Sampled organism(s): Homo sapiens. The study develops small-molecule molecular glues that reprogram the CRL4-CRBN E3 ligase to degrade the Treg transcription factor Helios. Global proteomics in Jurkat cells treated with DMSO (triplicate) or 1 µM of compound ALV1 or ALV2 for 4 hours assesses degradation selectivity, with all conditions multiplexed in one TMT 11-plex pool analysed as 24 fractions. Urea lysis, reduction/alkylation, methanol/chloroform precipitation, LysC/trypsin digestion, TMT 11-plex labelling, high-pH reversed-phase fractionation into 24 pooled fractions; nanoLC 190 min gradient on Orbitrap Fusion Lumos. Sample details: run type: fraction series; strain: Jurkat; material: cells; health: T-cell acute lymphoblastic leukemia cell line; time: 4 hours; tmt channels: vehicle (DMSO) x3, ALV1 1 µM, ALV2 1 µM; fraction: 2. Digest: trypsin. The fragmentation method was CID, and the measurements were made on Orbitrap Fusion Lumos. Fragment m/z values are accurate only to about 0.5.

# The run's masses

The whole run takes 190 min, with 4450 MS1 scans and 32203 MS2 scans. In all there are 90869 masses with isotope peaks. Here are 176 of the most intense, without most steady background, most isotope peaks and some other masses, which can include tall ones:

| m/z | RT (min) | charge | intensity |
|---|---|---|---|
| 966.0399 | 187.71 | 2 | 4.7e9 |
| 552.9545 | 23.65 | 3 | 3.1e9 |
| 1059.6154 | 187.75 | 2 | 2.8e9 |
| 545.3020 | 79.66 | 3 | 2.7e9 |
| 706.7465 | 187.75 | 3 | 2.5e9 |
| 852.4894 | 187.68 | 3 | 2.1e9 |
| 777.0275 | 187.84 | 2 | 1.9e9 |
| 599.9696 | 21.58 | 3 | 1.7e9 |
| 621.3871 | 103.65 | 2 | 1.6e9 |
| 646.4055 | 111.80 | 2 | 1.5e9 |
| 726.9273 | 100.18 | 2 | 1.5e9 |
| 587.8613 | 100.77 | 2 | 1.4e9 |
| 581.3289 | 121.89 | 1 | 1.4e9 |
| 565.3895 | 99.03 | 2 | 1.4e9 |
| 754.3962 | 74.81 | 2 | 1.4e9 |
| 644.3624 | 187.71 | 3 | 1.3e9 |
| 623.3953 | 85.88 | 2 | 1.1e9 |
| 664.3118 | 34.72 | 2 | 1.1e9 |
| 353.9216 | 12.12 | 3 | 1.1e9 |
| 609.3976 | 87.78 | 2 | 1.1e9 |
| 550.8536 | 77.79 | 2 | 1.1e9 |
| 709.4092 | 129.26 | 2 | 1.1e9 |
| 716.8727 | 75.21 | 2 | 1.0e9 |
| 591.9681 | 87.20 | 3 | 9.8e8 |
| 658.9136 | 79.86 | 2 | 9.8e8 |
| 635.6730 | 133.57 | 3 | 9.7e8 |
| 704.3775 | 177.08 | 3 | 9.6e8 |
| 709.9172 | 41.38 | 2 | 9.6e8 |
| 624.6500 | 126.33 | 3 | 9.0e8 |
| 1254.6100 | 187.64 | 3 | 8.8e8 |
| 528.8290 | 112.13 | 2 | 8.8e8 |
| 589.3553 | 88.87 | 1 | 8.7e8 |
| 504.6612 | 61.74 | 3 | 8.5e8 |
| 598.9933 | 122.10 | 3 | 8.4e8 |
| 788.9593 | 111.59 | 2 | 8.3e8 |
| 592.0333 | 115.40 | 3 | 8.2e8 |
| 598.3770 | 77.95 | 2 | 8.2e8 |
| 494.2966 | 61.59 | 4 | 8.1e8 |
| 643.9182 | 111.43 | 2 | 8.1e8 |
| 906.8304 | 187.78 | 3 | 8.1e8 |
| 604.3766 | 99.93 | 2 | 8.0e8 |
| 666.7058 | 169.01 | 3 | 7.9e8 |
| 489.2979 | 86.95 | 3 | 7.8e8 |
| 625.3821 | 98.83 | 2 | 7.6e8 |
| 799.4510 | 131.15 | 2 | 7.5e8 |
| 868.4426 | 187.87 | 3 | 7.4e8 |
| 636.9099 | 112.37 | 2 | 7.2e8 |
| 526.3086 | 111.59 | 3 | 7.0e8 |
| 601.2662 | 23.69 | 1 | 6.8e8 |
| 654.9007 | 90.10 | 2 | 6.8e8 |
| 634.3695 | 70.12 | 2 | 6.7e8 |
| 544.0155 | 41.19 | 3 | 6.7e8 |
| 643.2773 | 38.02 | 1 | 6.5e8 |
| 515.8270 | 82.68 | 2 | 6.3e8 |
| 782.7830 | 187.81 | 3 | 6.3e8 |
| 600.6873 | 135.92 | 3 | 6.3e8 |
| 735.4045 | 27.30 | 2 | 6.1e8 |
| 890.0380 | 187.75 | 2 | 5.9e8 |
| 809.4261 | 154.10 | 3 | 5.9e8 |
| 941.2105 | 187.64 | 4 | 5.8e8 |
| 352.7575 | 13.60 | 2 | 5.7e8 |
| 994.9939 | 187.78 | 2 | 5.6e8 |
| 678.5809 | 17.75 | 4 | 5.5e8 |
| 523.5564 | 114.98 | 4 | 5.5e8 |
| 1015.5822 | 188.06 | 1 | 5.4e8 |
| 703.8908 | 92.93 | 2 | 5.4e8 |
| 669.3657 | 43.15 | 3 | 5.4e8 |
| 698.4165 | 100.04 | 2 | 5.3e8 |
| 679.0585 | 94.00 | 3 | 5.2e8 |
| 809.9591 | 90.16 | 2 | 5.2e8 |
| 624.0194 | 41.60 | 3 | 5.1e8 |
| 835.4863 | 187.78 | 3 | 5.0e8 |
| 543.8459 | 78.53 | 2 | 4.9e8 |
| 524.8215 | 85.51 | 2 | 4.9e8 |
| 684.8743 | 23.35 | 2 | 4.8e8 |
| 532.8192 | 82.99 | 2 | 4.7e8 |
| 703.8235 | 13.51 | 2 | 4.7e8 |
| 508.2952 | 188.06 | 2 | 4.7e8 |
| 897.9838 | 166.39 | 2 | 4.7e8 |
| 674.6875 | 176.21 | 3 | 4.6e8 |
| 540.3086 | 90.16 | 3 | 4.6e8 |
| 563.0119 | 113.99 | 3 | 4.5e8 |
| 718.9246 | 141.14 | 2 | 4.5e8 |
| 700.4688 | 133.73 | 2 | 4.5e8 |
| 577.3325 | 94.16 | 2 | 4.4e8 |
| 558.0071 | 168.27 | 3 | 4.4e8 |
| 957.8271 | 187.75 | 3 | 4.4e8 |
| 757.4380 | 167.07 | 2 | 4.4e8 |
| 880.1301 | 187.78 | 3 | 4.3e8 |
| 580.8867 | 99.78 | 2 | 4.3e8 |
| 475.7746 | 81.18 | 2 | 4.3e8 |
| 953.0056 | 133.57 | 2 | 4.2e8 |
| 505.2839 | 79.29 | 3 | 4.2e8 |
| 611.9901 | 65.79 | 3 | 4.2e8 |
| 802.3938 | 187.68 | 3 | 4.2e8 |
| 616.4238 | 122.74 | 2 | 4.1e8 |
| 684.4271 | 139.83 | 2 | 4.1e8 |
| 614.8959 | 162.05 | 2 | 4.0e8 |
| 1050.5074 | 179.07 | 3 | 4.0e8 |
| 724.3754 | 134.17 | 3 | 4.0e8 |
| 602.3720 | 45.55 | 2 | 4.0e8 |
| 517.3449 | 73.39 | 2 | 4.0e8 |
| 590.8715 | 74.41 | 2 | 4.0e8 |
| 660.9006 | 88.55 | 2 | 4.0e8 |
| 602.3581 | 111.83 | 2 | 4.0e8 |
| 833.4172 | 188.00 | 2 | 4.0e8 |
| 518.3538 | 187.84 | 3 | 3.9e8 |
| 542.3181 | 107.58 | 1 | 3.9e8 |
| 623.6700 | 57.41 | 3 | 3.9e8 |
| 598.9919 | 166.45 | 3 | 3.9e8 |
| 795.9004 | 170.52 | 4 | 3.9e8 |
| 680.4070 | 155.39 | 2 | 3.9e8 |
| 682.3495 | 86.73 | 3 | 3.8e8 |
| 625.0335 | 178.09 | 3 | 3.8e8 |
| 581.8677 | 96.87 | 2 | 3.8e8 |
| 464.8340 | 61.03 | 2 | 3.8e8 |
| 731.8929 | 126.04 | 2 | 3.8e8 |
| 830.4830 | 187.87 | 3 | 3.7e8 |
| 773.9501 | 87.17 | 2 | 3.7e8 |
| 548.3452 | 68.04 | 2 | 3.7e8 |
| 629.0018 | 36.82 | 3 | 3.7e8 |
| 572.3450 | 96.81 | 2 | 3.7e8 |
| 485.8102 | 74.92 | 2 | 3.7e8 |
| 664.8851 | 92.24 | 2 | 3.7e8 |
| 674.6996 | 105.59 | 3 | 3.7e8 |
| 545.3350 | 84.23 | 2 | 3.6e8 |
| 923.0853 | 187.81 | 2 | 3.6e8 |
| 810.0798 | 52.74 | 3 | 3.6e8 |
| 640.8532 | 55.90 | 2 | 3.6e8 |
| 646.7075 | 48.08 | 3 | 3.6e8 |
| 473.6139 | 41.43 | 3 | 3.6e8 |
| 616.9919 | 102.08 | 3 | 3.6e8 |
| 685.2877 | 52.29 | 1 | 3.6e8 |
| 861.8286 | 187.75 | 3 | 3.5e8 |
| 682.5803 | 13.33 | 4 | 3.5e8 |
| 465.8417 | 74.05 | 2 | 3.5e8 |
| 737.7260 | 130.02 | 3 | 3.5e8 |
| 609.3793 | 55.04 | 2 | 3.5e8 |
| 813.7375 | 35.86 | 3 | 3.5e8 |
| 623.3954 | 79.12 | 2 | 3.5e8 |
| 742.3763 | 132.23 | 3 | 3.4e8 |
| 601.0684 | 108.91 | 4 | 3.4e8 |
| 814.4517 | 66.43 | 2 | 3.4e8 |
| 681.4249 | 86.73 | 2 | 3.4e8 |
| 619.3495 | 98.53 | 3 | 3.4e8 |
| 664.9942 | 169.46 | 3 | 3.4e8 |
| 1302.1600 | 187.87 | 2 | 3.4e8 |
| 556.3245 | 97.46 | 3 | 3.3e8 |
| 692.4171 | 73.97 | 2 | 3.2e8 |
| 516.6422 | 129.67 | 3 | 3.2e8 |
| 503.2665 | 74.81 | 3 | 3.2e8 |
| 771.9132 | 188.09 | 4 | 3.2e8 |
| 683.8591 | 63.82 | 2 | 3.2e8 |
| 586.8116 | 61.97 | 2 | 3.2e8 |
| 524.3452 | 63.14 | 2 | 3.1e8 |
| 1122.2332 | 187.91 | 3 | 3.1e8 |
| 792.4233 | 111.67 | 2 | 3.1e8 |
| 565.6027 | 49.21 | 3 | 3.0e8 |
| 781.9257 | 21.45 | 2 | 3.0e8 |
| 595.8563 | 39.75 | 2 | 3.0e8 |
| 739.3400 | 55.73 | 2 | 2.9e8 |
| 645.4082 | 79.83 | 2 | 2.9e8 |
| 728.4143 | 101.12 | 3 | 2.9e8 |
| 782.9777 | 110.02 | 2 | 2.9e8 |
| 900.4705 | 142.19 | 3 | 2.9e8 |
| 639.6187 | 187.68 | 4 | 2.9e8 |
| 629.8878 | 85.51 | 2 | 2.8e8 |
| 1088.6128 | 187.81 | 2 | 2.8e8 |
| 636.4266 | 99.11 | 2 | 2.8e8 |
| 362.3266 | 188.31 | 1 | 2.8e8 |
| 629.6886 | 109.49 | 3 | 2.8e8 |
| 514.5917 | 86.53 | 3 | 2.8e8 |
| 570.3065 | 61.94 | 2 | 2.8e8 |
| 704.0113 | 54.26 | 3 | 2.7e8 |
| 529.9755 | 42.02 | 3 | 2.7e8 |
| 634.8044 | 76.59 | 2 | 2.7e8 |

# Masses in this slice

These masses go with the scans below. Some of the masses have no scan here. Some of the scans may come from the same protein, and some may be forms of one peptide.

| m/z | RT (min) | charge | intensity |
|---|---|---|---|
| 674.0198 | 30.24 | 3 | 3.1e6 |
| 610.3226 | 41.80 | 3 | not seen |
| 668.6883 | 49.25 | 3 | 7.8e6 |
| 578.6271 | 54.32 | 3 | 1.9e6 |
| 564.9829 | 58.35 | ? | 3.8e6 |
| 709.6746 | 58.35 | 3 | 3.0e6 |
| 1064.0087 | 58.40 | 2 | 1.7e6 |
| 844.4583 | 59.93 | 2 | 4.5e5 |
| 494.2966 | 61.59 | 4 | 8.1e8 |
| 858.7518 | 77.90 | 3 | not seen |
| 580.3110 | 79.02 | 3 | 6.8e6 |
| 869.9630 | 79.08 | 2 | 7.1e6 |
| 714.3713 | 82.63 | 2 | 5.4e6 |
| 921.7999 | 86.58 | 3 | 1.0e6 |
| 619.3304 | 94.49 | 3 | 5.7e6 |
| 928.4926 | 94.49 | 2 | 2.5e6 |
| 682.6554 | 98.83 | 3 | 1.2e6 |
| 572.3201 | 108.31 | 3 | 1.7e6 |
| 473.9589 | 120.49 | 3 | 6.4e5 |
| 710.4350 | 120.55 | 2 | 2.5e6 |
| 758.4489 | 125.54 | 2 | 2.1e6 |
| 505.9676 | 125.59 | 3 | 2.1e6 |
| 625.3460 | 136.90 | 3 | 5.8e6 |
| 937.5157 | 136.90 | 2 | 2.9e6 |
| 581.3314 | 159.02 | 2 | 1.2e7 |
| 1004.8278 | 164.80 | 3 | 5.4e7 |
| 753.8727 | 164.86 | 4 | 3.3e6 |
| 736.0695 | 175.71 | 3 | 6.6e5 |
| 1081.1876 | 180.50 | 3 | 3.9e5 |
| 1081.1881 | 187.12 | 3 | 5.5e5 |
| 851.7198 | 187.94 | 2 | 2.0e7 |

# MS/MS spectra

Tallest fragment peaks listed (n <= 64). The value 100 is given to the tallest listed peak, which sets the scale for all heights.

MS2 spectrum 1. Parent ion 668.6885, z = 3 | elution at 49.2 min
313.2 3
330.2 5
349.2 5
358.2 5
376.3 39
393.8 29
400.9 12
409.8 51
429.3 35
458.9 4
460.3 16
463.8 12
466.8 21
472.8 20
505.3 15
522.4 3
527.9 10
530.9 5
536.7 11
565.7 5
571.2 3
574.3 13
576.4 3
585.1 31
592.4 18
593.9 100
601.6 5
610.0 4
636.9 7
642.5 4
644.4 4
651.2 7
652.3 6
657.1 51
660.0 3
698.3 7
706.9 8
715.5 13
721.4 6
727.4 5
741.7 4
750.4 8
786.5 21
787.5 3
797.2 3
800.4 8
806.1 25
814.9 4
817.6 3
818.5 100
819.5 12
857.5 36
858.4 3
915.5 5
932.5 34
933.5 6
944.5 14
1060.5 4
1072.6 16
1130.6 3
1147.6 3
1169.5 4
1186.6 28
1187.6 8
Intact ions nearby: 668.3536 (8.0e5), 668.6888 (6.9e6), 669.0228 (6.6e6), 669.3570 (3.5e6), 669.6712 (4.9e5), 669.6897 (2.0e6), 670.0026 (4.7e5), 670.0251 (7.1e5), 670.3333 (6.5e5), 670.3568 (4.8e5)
Suggested sequence: (tmt)-MVPSAAASQNPESEK(tmt)
Match confidence: very high
Lower-ranked matches: none close
Source protein: Serine protease FAM111A (FAM111A, Q96PZ2)
Peak assignments: b10++ 593.9 | y5 818.5 | y5++ 409.8 | y1 376.3 | b7 857.5 | b7++ 429.3 | y6 932.5 | b10-H2O++ 585.1 | b6++ 393.8 | b10 1186.6 | b14-H2O++ 806.1 | y6++ 466.8 | b6 786.5 | b8++ 472.8 | y3 592.4 | b2 460.3 | b9 1072.6 | y2 505.3 | b8 944.5 | b5 715.5 | y8++ or y3-H2O 574.3 | y5 M+1 819.5 | b8-H2O++ 463.8 | b9++ 536.7 | b9-H2O++ 527.9 | y5-H2O 800.4 | b10 M+1 1187.6 | b12++ 706.9 | b13++ 750.4 | y6 M+1 933.5 | y4 721.4 | y7++ 530.9 | y6-NH3 915.5 | y9++ 610.0 | b11++ 642.5 | b14++ 814.9 | y7 1060.5 | b4 644.4 | b7 M+1 858.4 | y8-NH3 1130.6 | b6 M+1 787.5 | y8 1147.6

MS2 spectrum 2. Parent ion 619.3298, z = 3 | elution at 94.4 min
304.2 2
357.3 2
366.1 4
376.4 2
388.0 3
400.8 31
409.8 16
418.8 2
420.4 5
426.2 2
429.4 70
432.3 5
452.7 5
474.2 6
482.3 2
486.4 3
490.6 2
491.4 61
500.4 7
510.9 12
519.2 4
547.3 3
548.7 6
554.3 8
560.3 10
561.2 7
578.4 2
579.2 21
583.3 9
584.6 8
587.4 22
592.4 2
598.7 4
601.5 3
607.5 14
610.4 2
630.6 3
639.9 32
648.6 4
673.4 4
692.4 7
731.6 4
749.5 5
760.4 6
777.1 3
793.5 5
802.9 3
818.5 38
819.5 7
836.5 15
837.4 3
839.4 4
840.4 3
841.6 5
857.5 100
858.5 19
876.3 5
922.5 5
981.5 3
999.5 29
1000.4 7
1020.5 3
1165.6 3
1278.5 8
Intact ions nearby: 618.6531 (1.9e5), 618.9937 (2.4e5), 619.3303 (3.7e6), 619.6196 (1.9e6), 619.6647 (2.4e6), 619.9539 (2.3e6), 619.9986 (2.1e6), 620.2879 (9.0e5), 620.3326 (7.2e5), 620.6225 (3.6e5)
Suggested sequence: (tmt)-AVFTTSYPSLQQER
Match confidence: very high
Lower-ranked matches: none close
Source protein: Small RNA 2'-O-methyltransferase (HENMT1, Q5T8I9)
Peak assignments: y7 857.5 | y7++ 429.4 | b7-H2O++ 491.4 | b6-H2O 818.5 | b10-H2O++ 639.9 | b7 999.5 | y7 M+1 858.5 | b6 836.5 | y8++ 510.9 | y4 560.3 | b9-H2O++ 583.3 | y9++ 554.3 | b6-H2O M+1 819.5 | b7++ 500.4 | b7 M+1 1000.4 | y6 760.4 | b5 749.5 | y3 432.3 | b13++ 841.6 | y7-H2O 839.4 | y5 673.4 | b7-H2O 981.5 | b12++ 777.1 | y8 1020.5 | b6 M+1 837.4 | b3 547.3 | b9++ 592.4 | y2 304.2

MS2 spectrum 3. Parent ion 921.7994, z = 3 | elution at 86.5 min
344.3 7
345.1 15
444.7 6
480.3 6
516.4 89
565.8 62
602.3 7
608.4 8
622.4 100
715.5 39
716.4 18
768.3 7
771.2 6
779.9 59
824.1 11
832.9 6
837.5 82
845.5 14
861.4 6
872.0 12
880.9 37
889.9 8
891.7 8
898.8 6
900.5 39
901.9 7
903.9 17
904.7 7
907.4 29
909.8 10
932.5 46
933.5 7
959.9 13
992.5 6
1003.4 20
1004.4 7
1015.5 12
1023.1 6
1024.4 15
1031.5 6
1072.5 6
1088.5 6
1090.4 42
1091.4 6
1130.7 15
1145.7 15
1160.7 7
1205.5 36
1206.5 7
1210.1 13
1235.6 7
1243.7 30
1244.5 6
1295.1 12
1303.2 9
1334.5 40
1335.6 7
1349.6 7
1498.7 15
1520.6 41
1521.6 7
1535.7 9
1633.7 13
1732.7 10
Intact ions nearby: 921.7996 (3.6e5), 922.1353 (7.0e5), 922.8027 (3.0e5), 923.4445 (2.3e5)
Suggested sequence: (tmt)-K(tmt)EAEDVIWEDSASENQEGLR
Match confidence: very high
Lower-ranked matches: none close
Source protein: Ribonuclease H2 subunit A (RNASEH2A, O75792)
Peak assignments: b7++ 622.4 | b5++ 516.4 | b10++ 837.5 | b6++ 565.8 | b9++ 779.9 | y8 932.5 | y10 1090.4 | y13 1520.6 | y12 1334.5 | b8++ 715.5 | b11++ 880.9 | y11 1205.5 | b7 1243.7 | b12-H2O++ 907.4 | y9 1003.4 | b6 1130.7 | y3 345.1 | y18++ or b14++ 1024.4 | b16++ 1145.7 | y7 845.5 | b13++ 959.9 | y14 1633.7 | b17++ 1210.1 | b19++ 1295.1 | b11-H2O++ 872.0 | b14-H2O++ or y18-H2O++ 1015.5 | y15 1732.7 | y12 M+1 1335.6 | y8 M+1 933.5 | y9 M+1 1004.4 | y5 602.3 | y13 M+1 1521.6 | y11 M+1 1206.5 | b5 1031.5 | y10 M+1 1091.4 | b7 M+1 1244.5

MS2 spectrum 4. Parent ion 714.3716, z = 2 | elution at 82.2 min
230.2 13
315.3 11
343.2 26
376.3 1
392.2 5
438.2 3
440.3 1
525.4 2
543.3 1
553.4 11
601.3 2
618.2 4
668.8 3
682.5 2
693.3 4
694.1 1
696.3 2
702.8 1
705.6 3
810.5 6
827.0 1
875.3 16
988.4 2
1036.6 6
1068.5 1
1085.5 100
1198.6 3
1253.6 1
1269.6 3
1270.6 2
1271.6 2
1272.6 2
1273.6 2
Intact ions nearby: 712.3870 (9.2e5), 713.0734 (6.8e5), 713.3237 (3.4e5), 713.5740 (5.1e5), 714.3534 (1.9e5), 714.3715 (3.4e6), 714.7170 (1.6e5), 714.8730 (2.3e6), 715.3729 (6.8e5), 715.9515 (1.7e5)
Suggested sequence: (tmt)-LPLPC(cam)PEC(cam)GR
Match confidence: very high
Lower-ranked matches: none close
Source protein: DNA-binding protein REPIN1 (REPIN1, Q9BWE0)
Peak assignments: y9 1085.5 | b1 343.2 | y7 875.3 | a1 315.3 | b3 553.4 | b7 1036.6 | b5 810.5 | y3 392.2 | y5 618.2 | y7++ 438.2 | a3 525.4 | y5-NH3 601.3 | b9 1253.6 | b2 440.3 | y9-NH3 1068.5

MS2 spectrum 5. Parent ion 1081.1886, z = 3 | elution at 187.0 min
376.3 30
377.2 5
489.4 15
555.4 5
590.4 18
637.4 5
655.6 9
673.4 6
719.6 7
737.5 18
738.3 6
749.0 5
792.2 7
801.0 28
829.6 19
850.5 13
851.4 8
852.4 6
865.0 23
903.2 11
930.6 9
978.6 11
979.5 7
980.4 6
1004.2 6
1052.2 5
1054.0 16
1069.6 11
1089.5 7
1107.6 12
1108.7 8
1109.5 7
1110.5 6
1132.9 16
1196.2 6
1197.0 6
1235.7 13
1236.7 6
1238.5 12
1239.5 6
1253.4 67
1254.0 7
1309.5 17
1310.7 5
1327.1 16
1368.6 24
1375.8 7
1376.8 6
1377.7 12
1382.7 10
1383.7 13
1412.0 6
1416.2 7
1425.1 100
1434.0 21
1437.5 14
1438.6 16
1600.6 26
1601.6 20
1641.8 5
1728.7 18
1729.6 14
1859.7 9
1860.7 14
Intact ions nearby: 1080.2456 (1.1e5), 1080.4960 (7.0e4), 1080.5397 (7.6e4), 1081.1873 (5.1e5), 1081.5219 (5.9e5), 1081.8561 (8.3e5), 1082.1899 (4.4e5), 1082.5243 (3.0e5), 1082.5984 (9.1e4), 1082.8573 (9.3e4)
Suggested sequence: (tmt)-YEDSQQEEAQYGAMFQEQLM(ox)TLK(tmt)
Match confidence: very high
Lower-ranked matches: none close
Source protein: Nuclear mitotic apparatus protein 1 (NUMA1, Q14980)
Peak assignments: y22++ 1425.1 | b19++ 1253.4 | y1 376.3 | b11++ 801.0 | b11 1600.6 | b21-H2O++ or b21-NH3++ 1368.6 | b13++ 865.0 | b22++ 1434.0 | b11 M+1 1601.6 | b12++ 829.6 | y4 737.5 | y3 590.4 | b13 1728.7 | b9 1309.5 | b20++ 1327.1 | b17++ 1132.9 | b10 M+1 1438.6 | y2 489.4 | b10 1437.5 | b13 M+1 1729.6 | y5 850.5 | y8 1235.7 | y7 1107.6 | b8 1238.5 | y13++ 903.2 | y6 978.6 | y9 1382.7 | b14++ 930.6 | b14 1859.7 | y7 M+1 1108.7 | y5 M+1 851.4 | y6 M+1 979.5 | y22-H2O++ 1416.2 | y8 M+1 1236.7 | b5 852.4 | b8 M+1 1239.5 | b18++ 1197.0 | y4 M+1 738.3 | b15++ 1004.2 | y12 1641.8 | b9 M+1 1310.7 | b3 637.4 | y1 M+1 377.2

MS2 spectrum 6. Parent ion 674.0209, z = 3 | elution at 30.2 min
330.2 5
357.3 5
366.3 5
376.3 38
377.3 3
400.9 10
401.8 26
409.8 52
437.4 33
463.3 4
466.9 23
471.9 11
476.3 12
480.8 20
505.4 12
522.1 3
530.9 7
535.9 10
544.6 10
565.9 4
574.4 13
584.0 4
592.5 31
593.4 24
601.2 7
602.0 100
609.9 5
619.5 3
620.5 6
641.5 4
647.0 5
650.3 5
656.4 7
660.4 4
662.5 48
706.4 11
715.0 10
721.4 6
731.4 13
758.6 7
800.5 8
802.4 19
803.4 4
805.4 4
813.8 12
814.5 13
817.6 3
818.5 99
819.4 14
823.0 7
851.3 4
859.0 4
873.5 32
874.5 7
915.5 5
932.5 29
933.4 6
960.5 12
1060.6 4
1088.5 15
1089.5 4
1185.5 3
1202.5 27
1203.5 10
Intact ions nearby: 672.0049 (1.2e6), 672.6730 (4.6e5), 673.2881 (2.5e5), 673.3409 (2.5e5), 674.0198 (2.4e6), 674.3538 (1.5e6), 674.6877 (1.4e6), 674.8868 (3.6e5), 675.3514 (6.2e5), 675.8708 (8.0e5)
Compared with scan 1, this peptide measures about 16.00 Da heavier. Recurring here: scan 1's y4, y5, y5++, y6, y6++, y7, y7++ and y9++. Shifted by that mass: that scan's b2 to 476.3, b4 to 660.4, b5 to 731.4, b6 to 802.4, b7 to 873.5.
Suggested sequence: (tmt)-M(ox)VPSAAASQNPESEK(tmt)
Match confidence: very high
Lower-ranked matches: none close
Source protein: Serine protease FAM111A (FAM111A, Q96PZ2)
Peak assignments: b10++ 602.0 | y5 818.5 | y5++ 409.8 | y1 376.3 | b7++ 437.4 | b7 873.5 | y3 592.5 | y6 932.5 | b10 1202.5 | y6++ 466.9 | b8++ 480.8 | b6 802.4 | b9 1088.5 | y5 M+1 819.4 | y8++ 574.4 | b5 731.4 | b2 476.3 | y2 505.4 | b8 960.5 | b8-H2O++ 471.9 | b9++ 544.6 | b10 M+1 1203.5 | b12++ 715.0 | b9-H2O++ 535.9 | y5-H2O 800.5 | y7++ 530.9 | b13++ 758.6 | b7 M+1 874.5 | y6 M+1 933.4 | y4 721.4 | y9++ 609.9 | y6-NH3 915.5 | b11++ 650.3 | y7 1060.6 | b4 660.4 | b9 M+1 1089.5 | b6 M+1 803.4

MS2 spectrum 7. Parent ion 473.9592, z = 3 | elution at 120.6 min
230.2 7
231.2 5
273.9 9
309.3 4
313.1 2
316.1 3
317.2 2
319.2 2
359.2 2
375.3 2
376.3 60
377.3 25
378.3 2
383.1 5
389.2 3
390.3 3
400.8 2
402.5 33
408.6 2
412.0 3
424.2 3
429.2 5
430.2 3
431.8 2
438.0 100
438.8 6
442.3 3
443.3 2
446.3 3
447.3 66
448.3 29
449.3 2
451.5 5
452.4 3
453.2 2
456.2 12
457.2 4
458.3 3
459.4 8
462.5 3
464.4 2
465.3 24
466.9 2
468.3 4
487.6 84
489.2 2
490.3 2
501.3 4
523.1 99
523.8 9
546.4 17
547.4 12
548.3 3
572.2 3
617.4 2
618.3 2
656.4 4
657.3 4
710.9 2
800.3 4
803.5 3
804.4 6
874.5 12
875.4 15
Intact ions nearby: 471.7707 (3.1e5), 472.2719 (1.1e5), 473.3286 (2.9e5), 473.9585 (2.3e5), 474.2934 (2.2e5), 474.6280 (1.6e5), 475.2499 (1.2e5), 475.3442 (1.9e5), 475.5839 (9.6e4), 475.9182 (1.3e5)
Suggested sequence: (tmt)-EPSLFAVAK(tmt)
Match confidence: very high
Lower-ranked matches: none close
Source protein: Protein MON2 homolog (MON2, Q7Z3U7)
Peak assignments: b6++ 438.0 | b8++ 523.1 | b7++ 487.6 | y2 447.3 | y1 376.3 | b5++ 402.5 | y3 546.4 | b2 456.2 | b6 874.5 | y3++ 273.9 | y4++ 309.3 | b2 M+1 457.2 | b4 656.4 | b5 803.5 | y4 617.4 | b1 359.2

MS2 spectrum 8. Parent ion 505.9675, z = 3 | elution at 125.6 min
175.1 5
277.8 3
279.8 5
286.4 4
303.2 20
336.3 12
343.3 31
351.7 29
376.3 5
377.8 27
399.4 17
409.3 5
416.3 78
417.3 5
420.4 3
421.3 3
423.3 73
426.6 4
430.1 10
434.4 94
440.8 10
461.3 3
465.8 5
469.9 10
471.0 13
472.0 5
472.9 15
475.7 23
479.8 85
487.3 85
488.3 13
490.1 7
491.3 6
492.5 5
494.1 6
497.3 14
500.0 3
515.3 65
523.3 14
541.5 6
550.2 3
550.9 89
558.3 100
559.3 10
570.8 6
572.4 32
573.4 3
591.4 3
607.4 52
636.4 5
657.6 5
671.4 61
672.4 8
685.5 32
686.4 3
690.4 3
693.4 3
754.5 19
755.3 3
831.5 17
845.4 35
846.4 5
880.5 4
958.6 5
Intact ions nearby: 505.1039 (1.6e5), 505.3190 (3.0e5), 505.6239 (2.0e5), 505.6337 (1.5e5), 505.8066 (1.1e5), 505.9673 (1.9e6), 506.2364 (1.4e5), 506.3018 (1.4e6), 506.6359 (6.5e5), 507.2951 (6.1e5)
Suggested sequence: (tmt)-ITQLC(cam)LAAIQR
Match confidence: very high
Lower-ranked matches: none close
Source protein: Protein MON2 homolog (MON2, Q7Z3U7)
Peak assignments: y5 558.3 | b8++ 550.9 | b6++ 479.8 | y4 487.3 | b5++ 423.3 | b7++ 515.3 | y6 or b10++ 671.4 | b9++ 607.4 | b5 845.4 | b4 685.5 | b3 572.4 | b1 343.3 | y2 303.2 | y7 831.5 | y8++ 472.9 | b6-H2O++ 471.0 | y4 M+1 488.3 | y6++ 336.3 | y5 M+1 559.3 | b5 M+1 846.4 | b6 958.6 | y1 175.1 | y5++ 279.8 | b4 M+1 686.4 | b3 M+1 573.4

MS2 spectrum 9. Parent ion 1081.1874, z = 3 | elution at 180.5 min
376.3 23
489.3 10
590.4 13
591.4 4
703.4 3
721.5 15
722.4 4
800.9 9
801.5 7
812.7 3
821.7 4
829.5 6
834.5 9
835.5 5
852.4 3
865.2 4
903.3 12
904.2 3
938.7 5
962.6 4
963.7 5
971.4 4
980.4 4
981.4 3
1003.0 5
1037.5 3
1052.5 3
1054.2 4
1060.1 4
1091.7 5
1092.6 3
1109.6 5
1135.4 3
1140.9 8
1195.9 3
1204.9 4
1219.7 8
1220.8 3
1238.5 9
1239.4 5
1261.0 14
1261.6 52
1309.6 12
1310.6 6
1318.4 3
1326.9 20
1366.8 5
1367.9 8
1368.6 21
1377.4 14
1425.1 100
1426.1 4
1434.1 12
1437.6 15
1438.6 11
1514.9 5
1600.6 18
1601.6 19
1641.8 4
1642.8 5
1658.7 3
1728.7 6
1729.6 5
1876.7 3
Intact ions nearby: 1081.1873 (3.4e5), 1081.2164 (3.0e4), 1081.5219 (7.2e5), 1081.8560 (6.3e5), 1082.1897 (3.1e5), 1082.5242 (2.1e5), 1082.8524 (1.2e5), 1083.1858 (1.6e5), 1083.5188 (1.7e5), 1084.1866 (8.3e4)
The same precursor as scan 5, but 6 min earlier. A modification may sit on another residue here, which would move the fragments between the two sites. Recurring here: that scan's b20++, b22++, y1, y2, y3, y12, y13++ and y22++.
Suggested sequence: (tmt)-YEDSQQEEAQYGAM(ox)FQEQLMTLK(tmt)
Match confidence: very high
Lower-ranked matches: none close
Source protein: Nuclear mitotic apparatus protein 1 (NUMA1, Q14980)
Peak assignments: y22++ 1425.1 | y1 376.3 | b20++ 1326.9 | b11 M+1 1601.6 | b11 1600.6 | b10 1437.6 | y4 721.5 | b19++ 1261.0 | b21++ 1377.4 | y3 590.4 | b22++ 1434.1 | b9 1309.6 | y13++ 903.3 | b10 M+1 1438.6 | y2 489.3 | b11++ 800.9 | b8 1238.5 | y5 834.5 | y8 1219.7 | b9 M+1 1310.6 | b12++ 829.5 | b13 1728.7 | y9 1366.8 | b8 M+1 1239.4 | b13 M+1 1729.6 | b7 1109.6 | y7 1091.7 | y5 M+1 835.5 | y4 M+1 722.4 | y6 962.6 | b6 980.4 | y3 M+1 591.4 | y12 1641.8 | y12++ 821.7 | y8 M+1 1220.8 | b5 852.4 | y4-H2O 703.4 | y7 M+1 1092.6 | b6 M+1 981.4

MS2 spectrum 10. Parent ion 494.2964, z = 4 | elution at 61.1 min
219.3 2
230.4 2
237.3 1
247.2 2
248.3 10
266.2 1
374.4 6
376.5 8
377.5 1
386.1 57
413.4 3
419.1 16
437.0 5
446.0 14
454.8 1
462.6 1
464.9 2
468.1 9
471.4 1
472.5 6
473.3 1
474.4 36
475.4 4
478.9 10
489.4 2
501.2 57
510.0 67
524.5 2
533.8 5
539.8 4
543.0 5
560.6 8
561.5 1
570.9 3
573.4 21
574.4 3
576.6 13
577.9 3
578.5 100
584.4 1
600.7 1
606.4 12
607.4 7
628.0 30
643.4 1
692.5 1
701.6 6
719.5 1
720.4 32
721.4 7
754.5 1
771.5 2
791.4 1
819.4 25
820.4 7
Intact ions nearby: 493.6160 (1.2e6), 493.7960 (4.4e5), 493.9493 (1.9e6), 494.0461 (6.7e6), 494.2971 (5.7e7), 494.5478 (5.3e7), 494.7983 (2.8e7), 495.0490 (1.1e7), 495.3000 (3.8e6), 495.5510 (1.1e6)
Suggested sequence: (tmt)-RN(deam)PRTTQHPLALLAR
Match confidence: very low
Lower-ranked matches: (tmt)-R(cit)NPRTTQHPLALLAR [very low]
The fragments leave the site open.
Source protein: Serine/threonine-protein kinase TAO2 (TAOK2, Q9UL54), if the peptide is right
Peak assignments (first sequence): y9++ 510.0 | b1 386.1 | b2 501.2 | y8++ 446.0 | b6++ 478.9

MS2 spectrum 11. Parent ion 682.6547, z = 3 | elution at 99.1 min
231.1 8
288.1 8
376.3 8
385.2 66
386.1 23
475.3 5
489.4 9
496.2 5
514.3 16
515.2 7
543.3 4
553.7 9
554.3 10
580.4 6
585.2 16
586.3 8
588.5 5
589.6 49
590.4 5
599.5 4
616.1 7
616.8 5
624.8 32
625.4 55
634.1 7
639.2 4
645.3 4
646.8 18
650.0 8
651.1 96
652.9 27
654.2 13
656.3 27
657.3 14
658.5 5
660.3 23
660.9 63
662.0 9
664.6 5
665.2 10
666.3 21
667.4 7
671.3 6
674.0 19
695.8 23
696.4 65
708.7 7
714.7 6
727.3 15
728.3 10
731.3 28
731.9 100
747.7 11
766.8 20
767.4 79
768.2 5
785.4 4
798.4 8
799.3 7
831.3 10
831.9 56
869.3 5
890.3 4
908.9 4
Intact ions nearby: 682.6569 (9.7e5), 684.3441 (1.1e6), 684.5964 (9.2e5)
Suggested sequence: (tmt)-FVDEQEEAAAAAAEPGPD
Match confidence: high
Lower-ranked matches: none close
Source protein: Actin-related protein 2/3 complex subunit 5-like protein (ARPC5L, Q9BPX5)
Peak assignments: y4 385.2 | b9++ 624.8 | b12++ 731.3 | y7 656.3 | y4 M+1 386.1 | b10++ 660.3 | b11++ 695.8 | b13++ 766.8 | y6 585.2 | y5 514.3 | y8 727.3 | y7 M+1 657.3 | b14++ 831.3 | b6++ 489.4 | y2 231.1 | y9 798.4 | y3 288.1 | y6 M+1 586.3 | y5 M+1 515.2 | y5-H2O 496.2 | y10 869.3

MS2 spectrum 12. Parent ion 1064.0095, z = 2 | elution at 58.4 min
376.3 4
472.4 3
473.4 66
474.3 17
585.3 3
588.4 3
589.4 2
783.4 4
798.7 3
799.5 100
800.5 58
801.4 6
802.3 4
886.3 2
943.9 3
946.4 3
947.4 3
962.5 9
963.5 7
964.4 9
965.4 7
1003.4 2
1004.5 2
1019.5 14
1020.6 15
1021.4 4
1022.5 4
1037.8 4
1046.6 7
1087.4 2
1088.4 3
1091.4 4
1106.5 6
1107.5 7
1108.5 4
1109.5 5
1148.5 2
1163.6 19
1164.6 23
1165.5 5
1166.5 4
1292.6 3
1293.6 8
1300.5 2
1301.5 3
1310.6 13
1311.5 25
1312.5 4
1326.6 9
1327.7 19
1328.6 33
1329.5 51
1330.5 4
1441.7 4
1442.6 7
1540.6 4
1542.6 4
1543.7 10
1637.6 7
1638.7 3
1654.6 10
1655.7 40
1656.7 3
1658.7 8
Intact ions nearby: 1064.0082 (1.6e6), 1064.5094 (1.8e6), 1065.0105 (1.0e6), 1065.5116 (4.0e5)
Suggested sequence: LQDLDTDYGSGYPNDPK(tmt)
Match confidence: very high
Lower-ranked matches: none close
Source protein: Ribonuclease H2 subunit A (RNASEH2A, O75792)
Peak assignments: y5 799.5 | y2 473.4 | y5 M+1 800.5 | b12 1328.6 | b12-NH3 1311.5 | y9 1163.6 | y2 M+1 474.3 | y7 1019.5 | b12-H2O 1310.6 | b15 1654.6 | y10 1326.6 | b8 964.4 | y6 962.5 | b8 M+1 965.4 | b15-NH3 1637.6 | b7 801.4 | y8 1106.5 | b11 1165.5 | b10 1108.5 | b11 M+1 1166.5 | b12-NH3 M+1 1312.5 | b9 1021.4 | b7 M+1 802.3 | b7-H2O 783.4 | b10-NH3 1091.4 | y1 376.3 | y11 1441.7 | b15-NH3 M+1 1638.7 | b8-NH3 947.4 | y3 588.4 | b8-H2O 946.4 | b5 585.3 | a12 1300.5 | b11-NH3 1148.5 | b9-NH3 1004.5 | b9-H2O 1003.4

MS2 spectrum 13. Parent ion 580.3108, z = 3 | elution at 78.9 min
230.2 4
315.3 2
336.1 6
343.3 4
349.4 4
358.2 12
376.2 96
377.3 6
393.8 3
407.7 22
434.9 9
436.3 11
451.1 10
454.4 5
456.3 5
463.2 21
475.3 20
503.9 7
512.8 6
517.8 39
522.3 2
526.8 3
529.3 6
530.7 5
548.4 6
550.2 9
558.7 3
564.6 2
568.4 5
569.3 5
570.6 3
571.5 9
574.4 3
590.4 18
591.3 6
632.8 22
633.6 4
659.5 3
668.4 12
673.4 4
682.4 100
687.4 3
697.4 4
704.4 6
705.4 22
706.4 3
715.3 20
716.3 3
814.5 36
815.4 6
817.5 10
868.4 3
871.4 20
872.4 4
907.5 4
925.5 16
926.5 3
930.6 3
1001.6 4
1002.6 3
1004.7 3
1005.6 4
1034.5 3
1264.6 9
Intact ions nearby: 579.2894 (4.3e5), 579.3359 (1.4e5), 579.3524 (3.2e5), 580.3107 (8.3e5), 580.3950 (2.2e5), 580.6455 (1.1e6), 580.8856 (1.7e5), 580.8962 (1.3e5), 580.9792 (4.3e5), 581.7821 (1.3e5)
Suggested sequence: (tmt)-GNQWVGYDDVK(tmt)
Match confidence: very high
Lower-ranked matches: none close
Source protein: Chitinase-3-like protein 2 (CHI3L2, Q15782)
Peak assignments: b10++ 682.4 | y1 376.2 | b7++ 517.8 | b5 814.5 | b5++ 407.7 | y4 705.4 | b9++ 632.8 | y6++ 463.2 | b4 715.3 | y2 475.3 | b6 871.4 | y3 590.4 | y6 925.5 | y1-H2O or b4++ 358.2 | b6++ 436.3 | b9 1264.6 | y5++ 434.9 | b3 529.3 | y7++ 512.8 | y1 M+1 377.3 | y3 M+1 591.3 | b5 M+1 815.4 | b10-H2O++ 673.4 | b4-H2O 697.4 | b6 M+1 872.4 | y6-H2O 907.5 | y4 M+1 706.4 | y5 868.4 | b4 M+1 716.3 | y6 M+1 926.5 | b7 1034.5

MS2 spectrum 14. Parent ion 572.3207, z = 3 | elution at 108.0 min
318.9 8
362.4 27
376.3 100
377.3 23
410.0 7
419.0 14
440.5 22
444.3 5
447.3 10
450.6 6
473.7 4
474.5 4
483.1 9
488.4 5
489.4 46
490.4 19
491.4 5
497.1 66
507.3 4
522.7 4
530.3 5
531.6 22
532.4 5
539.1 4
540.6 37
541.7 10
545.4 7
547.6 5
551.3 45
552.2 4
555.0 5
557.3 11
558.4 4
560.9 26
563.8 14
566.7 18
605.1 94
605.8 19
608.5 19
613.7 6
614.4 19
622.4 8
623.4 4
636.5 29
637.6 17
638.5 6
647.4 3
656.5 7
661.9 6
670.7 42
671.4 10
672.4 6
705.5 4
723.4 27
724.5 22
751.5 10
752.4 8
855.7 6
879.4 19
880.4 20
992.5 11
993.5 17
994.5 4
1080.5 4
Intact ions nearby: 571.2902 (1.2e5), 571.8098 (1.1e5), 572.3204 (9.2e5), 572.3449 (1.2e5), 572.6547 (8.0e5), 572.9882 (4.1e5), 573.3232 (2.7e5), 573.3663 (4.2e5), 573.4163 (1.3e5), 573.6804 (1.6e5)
Suggested sequence: (tmt)-ASYAEQLSM(ox)LK(tmt)
Match confidence: very high
Lower-ranked matches: none close
Source protein: Nuclear mitotic apparatus protein 1 (NUMA1, Q14980)
Peak assignments: y1 376.3 | b9-H2O++ 605.1 | b7++ 497.1 | y2 489.4 | b3 551.3 | b10++ 670.7 | b8++ 540.6 | y3 636.5 | y4 723.4 | y4++ 362.4 | y1 M+1 377.3 | b6++ 440.5 | y2 M+1 490.4 | b6 879.4 | precursor-H2O+++ 566.7 | y5++ 419.0 | b7 992.5 | b5 751.5 | y6++ 483.1 | b4 622.4 | y3++ 318.9 | b3 M+1 552.2 | y4-H2O 705.5 | b4 M+1 623.4

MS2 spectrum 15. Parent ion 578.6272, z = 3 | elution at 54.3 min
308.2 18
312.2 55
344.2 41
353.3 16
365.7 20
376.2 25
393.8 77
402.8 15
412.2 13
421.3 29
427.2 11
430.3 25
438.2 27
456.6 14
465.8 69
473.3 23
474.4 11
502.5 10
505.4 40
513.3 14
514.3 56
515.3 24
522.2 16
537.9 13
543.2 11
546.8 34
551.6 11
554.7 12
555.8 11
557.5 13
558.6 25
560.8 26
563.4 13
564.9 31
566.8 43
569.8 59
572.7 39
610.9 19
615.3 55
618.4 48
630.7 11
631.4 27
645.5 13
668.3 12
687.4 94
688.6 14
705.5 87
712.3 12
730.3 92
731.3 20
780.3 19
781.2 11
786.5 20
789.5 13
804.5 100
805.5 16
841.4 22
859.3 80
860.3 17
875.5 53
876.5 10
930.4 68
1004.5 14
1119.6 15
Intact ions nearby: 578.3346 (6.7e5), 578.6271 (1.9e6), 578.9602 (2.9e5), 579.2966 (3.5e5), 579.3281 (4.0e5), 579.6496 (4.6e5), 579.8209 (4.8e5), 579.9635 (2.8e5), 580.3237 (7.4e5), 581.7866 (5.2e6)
Suggested sequence: (tmt)-QFLSVAEDTSDHR
Match confidence: very high
Lower-ranked matches: none close
Source protein: HEAT repeat-containing protein 6 (HEATR6, Q6AI08)
Peak assignments: b5 804.5 | b4-H2O 687.4 | y6 730.3 | b4 705.5 | y7 859.3 | y8++ 465.8 | y8 930.4 | y4 514.3 | y2 312.2 | y5 615.3 | b6 875.5 | b3 618.4 | b2 505.4 | precursor-H2O+++ 572.7 | b6++ 438.2 | b8++ 560.8 | y10++ 558.6 | y7++ 430.3 | y7-H2O 841.4 | b5-H2O 786.5 | y6 M+1 731.3 | y6++ 365.7 | b12++ 780.3 | b9++ 610.9 | y5++ 308.2 | y7 M+1 860.3 | b5 M+1 805.5 | b8 1119.6 | b7 1004.5 | b4-H2O M+1 688.6 | b10-H2O++ 645.5 | y6-H2O or b11++ 712.3 | y3 427.2 | b6 M+1 876.5

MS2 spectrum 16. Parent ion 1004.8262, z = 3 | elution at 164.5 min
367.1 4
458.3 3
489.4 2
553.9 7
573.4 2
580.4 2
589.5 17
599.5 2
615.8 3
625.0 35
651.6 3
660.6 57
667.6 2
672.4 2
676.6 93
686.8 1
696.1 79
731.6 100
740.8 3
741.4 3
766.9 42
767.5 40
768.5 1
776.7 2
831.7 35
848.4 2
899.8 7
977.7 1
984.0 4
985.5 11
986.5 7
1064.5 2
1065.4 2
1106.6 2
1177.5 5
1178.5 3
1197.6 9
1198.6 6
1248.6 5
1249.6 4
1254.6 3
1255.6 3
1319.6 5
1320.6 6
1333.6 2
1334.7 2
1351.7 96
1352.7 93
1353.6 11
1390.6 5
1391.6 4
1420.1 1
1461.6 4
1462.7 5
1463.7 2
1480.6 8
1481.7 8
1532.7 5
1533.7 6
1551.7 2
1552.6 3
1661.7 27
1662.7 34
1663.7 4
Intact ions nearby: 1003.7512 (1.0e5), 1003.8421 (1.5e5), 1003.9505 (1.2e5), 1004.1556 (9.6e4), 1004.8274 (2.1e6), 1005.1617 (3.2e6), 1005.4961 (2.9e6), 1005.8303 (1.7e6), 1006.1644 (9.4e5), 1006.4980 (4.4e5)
Relative to scan 11, the neutral mass is about 966.51 Da heavier. Recurring here: scan 11's b9++, b10++, b11++, b13++ and b14++. Shifted by that mass: that scan's y2 to 1197.6 (y11 here), y3 to 1254.6 (y12 here), y4 to 1351.7 (y13 here), y5 to 1480.6 (y14 here), y6 to 1551.7 (y15 here).
Suggested sequence: (tmt)-FVDEQEEAAAAAAEPGPDPSEVDGLLR
Match confidence: very high
Lower-ranked matches: none close
Source protein: Actin-related protein 2/3 complex subunit 5-like protein (ARPC5L, Q9BPX5)
Peak assignments: y13 1351.7 | y13 M+1 1352.7 | y13++ 676.6 | b11++ 696.1 | b10++ 660.6 | b13++ 766.9 | b14++ 831.7 | b9++ 625.0 | b14 M+1 1662.7 | b14 1661.7 | b8++ 589.5 | y9 985.5 | y11 1197.6 | y14 1480.6 | y14 M+1 1481.7 | y9 M+1 986.5 | y11 M+1 1198.6 | b10 M+1 1320.6 | y15-H2O 1533.7 | b10 1319.6 | b9 1248.6 | b11 1390.6 | y14-H2O 1462.7 | b13 1532.7 | b8 1177.5 | b12 1461.6 | b11 M+1 1391.6 | b9 M+1 1249.6 | y12 1254.6 | b8 M+1 1178.5 | y12 M+1 1255.6 | y14++ 740.8 | y15 1551.7 | b5 848.4 | y13-NH3 1334.7 | y6 672.4 | y14-H2O M+1 1463.7 | b7 1106.6

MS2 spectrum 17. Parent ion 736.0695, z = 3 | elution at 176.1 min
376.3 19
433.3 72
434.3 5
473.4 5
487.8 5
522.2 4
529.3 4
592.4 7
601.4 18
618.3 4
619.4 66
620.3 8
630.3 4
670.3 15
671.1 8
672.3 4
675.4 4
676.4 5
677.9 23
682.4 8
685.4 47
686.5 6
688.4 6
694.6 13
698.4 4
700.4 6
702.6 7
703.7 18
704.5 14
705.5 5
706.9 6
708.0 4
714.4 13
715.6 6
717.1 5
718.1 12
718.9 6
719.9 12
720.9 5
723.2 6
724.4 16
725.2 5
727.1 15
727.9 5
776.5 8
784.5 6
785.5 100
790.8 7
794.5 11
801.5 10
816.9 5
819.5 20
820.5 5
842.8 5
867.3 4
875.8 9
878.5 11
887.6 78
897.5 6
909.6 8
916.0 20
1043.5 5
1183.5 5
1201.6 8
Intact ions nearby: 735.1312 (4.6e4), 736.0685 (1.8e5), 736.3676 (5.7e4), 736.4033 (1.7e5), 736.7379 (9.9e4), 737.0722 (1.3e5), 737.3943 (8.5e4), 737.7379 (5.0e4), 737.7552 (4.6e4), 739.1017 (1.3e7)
Suggested sequence: (tmt)-SIVGQEEAGTWSLWGK(tmt)
Match confidence: very high
Lower-ranked matches: none close
Source protein: Serine/threonine-protein kinase TAO2 (TAOK2, Q9UL54)
Peak assignments: b13-H2O++ 785.5 | b14++ 887.6 | y2 433.3 | y3 619.4 | b11-H2O++ 685.4 | y5 819.5 | b15++ 916.0 | y1 376.3 | b10++ or y3-H2O 601.4 | b5 714.4 | b11++ 694.6 | b14-H2O++ 878.5 | b13++ 794.5 | y5-H2O 801.5 | y10++ 682.4 | y3 M+1 620.3 | b10 1201.6 | y2 M+1 434.3 | y5 M+1 820.5 | b3 529.3

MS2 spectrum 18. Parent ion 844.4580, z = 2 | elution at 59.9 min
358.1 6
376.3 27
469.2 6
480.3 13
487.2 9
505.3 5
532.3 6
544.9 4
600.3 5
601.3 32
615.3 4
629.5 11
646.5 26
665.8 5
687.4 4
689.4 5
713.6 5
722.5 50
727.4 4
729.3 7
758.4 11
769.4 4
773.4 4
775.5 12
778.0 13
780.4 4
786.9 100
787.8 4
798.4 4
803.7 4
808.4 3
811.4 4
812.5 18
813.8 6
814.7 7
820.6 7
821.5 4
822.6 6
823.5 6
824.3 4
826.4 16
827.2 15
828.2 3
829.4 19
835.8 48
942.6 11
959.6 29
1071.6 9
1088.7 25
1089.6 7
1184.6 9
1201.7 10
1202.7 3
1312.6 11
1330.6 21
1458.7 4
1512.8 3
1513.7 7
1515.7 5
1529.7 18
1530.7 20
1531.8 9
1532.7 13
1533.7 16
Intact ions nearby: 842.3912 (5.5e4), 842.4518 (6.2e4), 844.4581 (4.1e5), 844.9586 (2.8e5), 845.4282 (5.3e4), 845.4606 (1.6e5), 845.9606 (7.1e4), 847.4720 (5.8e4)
Suggested sequence: DELELELAENRK(tmt)
Match confidence: very high
Lower-ranked matches: none close
Source protein: Nuclear mitotic apparatus protein 1 (NUMA1, Q14980)
Peak assignments: y11++ 786.9 | y10++ 722.5 | precursor-H2O++ 835.8 | y8++ 601.3 | y6 959.6 | y1 376.3 | y3 646.5 | y7 1088.7 | y9 1330.6 | y5-NH3 829.4 | y6++ 480.3 | y11-H2O++ 778.0 | y4 775.5 | b11 1312.6 | y4-NH3 758.4 | y6-NH3 942.6 | y3-NH3 629.5 | y8 1201.7 | b4 487.2 | y7-NH3 1071.6 | y8-NH3 1184.6 | b6 729.3 | y7 M+1 1089.6 | b3 358.1 | b4-H2O 469.2 | y2 532.3 | b5 600.3 | y7++ 544.9 | y8 M+1 1202.7

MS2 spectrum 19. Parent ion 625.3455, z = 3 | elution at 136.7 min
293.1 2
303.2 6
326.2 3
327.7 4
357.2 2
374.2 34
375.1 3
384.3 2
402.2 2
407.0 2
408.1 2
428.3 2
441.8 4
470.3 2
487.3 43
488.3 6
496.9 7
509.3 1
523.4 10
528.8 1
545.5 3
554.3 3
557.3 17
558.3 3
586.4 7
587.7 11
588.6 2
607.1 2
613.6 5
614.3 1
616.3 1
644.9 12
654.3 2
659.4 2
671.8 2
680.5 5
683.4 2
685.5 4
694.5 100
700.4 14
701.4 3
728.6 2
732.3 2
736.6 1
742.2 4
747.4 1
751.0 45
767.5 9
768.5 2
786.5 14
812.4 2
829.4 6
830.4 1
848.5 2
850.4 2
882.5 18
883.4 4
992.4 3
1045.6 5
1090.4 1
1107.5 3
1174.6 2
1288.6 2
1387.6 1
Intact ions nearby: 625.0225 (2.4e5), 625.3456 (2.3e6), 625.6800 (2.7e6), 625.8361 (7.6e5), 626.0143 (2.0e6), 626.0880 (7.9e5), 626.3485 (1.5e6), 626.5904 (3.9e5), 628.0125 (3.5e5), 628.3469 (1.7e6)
Suggested sequence: (tmt)-VVEPLDYENVIAQR
Match confidence: very high
Lower-ranked matches: none close
Source protein: Dedicator of cytokinesis protein 11 (DOCK11, Q5JSL3)
Peak assignments: b10++ 694.5 | b11++ 751.0 | y4 487.3 | y3 374.2 | b6 882.5 | b3 557.3 | y6 700.4 | b12++ 786.5 | b9++ 644.9 | b8++ 587.7 | b7++ 523.4 | b5 767.5 | y5 586.4 | y8++ 496.9 | y7 829.4 | y4 M+1 488.3 | y2 303.2 | b7 1045.6 | b10-H2O++ 685.5 | b6 M+1 883.4 | y9 1107.5 | y3 M+1 375.1 | y6 M+1 701.4 | y9++ 554.3 | y8 992.4 | b3 M+1 558.3 | y4-NH3 470.3 | y3-NH3 357.2 | b2 428.3 | b8 1174.6 | b5 M+1 768.5 | b9 1288.6 | y7 M+1 830.4

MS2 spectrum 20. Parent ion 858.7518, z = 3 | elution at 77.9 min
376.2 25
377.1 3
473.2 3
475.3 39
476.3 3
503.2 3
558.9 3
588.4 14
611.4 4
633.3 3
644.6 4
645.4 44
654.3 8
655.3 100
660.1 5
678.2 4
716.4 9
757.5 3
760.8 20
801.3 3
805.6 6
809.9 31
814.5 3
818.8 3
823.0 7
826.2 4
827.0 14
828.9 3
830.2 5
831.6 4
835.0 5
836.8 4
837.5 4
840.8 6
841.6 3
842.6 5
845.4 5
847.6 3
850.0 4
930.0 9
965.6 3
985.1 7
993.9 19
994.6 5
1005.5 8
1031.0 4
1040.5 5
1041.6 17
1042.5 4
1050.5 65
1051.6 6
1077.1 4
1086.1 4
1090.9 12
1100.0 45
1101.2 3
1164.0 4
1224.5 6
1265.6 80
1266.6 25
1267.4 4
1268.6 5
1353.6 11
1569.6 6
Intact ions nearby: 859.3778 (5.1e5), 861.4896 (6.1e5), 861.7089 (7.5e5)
Suggested sequence: ELAEAMAAQHTAESEC(cam)EQLVK(tmt)
Match confidence: very high
Lower-ranked matches: none close
Source protein: Nuclear mitotic apparatus protein 1 (NUMA1, Q14980)
Peak assignments: b19++ 1050.5 | b20++ 1100.0 | b6 645.4 | y2 475.3 | y20-H2O+++ 809.9 | y1 376.2 | b18++ 993.9 | b19-H2O++ 1041.6 | y3 588.4 | b20-H2O++ 1090.9 | b13 1353.6 | y4 or b7 716.4 | b17++ or y14++ 930.0 | y6 1005.5 | b12 1224.5 | b15 1569.6 | y5 845.4 | y16++ 1031.0 | y8++ 611.4 | y15++ 965.6 | y2 M+1 476.3 | y1 M+1 377.1

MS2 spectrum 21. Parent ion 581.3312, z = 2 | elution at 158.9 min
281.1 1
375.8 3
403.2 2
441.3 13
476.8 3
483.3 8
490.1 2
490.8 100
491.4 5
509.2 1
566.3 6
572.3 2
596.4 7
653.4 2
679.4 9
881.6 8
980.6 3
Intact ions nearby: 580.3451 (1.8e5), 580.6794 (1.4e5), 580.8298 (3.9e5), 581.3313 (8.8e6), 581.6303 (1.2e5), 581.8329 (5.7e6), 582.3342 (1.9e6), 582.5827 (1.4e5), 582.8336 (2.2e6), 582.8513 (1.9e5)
Suggested sequence: (tmt)-GPVLGPMVY
Match confidence: very high
Lower-ranked matches: none close
Source protein: Ribonuclease H2 subunit A (RNASEH2A, O75792)
Peak assignments: y6 679.4 | b7 881.6 | b3 483.3 | b4 596.4 | y5 566.3 | b8 980.6 | b5 653.4 | precursor-H2O++ 572.3 | y4 509.2 | y2 281.1

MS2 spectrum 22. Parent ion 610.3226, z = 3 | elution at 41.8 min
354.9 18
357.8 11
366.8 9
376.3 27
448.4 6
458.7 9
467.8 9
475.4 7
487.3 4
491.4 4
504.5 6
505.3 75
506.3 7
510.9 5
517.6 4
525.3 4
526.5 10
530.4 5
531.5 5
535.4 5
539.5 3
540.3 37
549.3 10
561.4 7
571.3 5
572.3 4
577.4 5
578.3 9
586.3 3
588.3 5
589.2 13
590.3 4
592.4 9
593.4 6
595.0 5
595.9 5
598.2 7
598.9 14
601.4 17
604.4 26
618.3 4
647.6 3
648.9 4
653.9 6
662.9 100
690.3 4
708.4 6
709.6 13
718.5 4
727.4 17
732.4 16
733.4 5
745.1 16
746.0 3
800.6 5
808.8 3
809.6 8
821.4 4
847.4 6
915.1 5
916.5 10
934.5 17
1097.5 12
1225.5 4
Suggested sequence: (tmt)-QM(ox)IDNSYQVEK(tmt)
Match confidence: very high
Lower-ranked matches: none close
Source protein: Chitinase-3-like protein 2 (CHI3L2, Q15782)
Peak assignments: y9++ or b9++ 662.9 | y2 505.3 | b7-H2O++ 540.3 | y1 376.3 | y3 604.4 | b10++ or y10-H2O++ 727.4 | b6 934.5 | b3-NH3 601.4 | y4 732.4 | b7 1097.5 | b6-H2O 916.5 | b6-H2O++ 458.7 | y4++ 366.8 | b6++ 467.8 | y2 M+1 506.3 | y5++ 448.4 | b5 847.4 | b8 1225.5 | b3 618.3

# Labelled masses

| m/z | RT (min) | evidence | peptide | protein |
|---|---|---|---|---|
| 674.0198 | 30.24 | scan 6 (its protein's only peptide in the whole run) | (tmt)-M(ox)VPSAAASQNPESEK(tmt) | FAM111A (rests on one peptide) |
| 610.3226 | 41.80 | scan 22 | (tmt)-QM(ox)IDNSYQVEK(tmt) | CHI3L2 |
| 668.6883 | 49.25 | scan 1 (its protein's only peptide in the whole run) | (tmt)-MVPSAAASQNPESEK(tmt) | FAM111A (rests on one peptide) |
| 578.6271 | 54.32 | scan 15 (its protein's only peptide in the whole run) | (tmt)-QFLSVAEDTSDHR | HEATR6 (rests on one peptide) |
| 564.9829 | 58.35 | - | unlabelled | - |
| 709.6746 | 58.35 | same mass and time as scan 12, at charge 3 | LQDLDTDYGSGYPNDPK(tmt) | RNASEH2A |
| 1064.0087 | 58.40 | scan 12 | LQDLDTDYGSGYPNDPK(tmt) | RNASEH2A |
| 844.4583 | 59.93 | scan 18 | DELELELAENRK(tmt) | NUMA1 |
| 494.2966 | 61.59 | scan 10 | (tmt)-RN(deam)PRTTQHPLALLAR (only a guess) | TAOK2, if the peptide is right |
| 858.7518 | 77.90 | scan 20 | ELAEAMAAQHTAESEC(cam)EQLVK(tmt) | NUMA1 |
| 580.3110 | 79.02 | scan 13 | (tmt)-GNQWVGYDDVK(tmt) | CHI3L2 |
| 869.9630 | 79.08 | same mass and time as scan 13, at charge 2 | (tmt)-GNQWVGYDDVK(tmt) | CHI3L2 |
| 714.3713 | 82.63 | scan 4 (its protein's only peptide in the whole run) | (tmt)-LPLPC(cam)PEC(cam)GR | REPIN1 (rests on one peptide) |
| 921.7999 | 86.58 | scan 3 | (tmt)-K(tmt)EAEDVIWEDSASENQEGLR | RNASEH2A |
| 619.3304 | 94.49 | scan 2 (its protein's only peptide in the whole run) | (tmt)-AVFTTSYPSLQQER | HENMT1 (rests on one peptide) |
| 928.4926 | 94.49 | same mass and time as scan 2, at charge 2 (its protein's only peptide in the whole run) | (tmt)-AVFTTSYPSLQQER | HENMT1 (rests on one peptide) |
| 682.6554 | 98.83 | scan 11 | (tmt)-FVDEQEEAAAAAAEPGPD | ARPC5L |
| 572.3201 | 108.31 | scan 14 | (tmt)-ASYAEQLSM(ox)LK(tmt) | NUMA1 |
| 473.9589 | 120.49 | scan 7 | (tmt)-EPSLFAVAK(tmt) | MON2 |
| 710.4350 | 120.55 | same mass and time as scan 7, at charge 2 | (tmt)-EPSLFAVAK(tmt) | MON2 |
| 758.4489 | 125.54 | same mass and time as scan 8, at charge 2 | (tmt)-ITQLC(cam)LAAIQR | MON2 |
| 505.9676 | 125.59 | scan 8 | (tmt)-ITQLC(cam)LAAIQR | MON2 |
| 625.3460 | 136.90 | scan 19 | (tmt)-VVEPLDYENVIAQR | DOCK11 |
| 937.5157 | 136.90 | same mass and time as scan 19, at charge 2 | (tmt)-VVEPLDYENVIAQR | DOCK11 |
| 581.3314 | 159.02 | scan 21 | (tmt)-GPVLGPMVY | RNASEH2A |
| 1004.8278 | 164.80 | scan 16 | (tmt)-FVDEQEEAAAAAAEPGPDPSEVDGLLR | ARPC5L |
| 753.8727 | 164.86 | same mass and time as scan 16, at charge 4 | (tmt)-FVDEQEEAAAAAAEPGPDPSEVDGLLR | ARPC5L |
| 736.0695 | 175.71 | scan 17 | (tmt)-SIVGQEEAGTWSLWGK(tmt) | TAOK2 |
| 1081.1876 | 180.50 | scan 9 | (tmt)-YEDSQQEEAQYGAM(ox)FQEQLMTLK(tmt) | NUMA1 |
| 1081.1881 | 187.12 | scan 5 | (tmt)-YEDSQQEEAQYGAMFQEQLM(ox)TLK(tmt) | NUMA1 |
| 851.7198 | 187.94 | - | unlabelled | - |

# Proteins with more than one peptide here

- Scans 3, 12 and 21: 3 peptides of Ribonuclease H2 subunit A (RNASEH2A, O75792). These scans cover residues 39-47, 199-215 and 247-266 of its 299 residues.
- Scans 5, 9, 14, 18 and 20: 4 peptides of Nuclear mitotic apparatus protein 1 (NUMA1, Q14980). These scans cover residues 231-242, 788-808, 817-839 and 1431-1441 of its 2115 residues.
- Scans 7 and 8: 2 peptides of Protein MON2 homolog (MON2, Q7Z3U7). These scans cover residues 82-92 and 789-797 of its 1717 residues.
- Scans 11 and 16: 2 peptides of Actin-related protein 2/3 complex subunit 5-like protein (ARPC5L, Q9BPX5). These scans cover residues 23-49 of its 153 residues.
- Scans 13 and 22: 2 peptides of Chitinase-3-like protein 2 (CHI3L2, Q15782). These scans cover residues 189-199 and 330-340 of its 390 residues.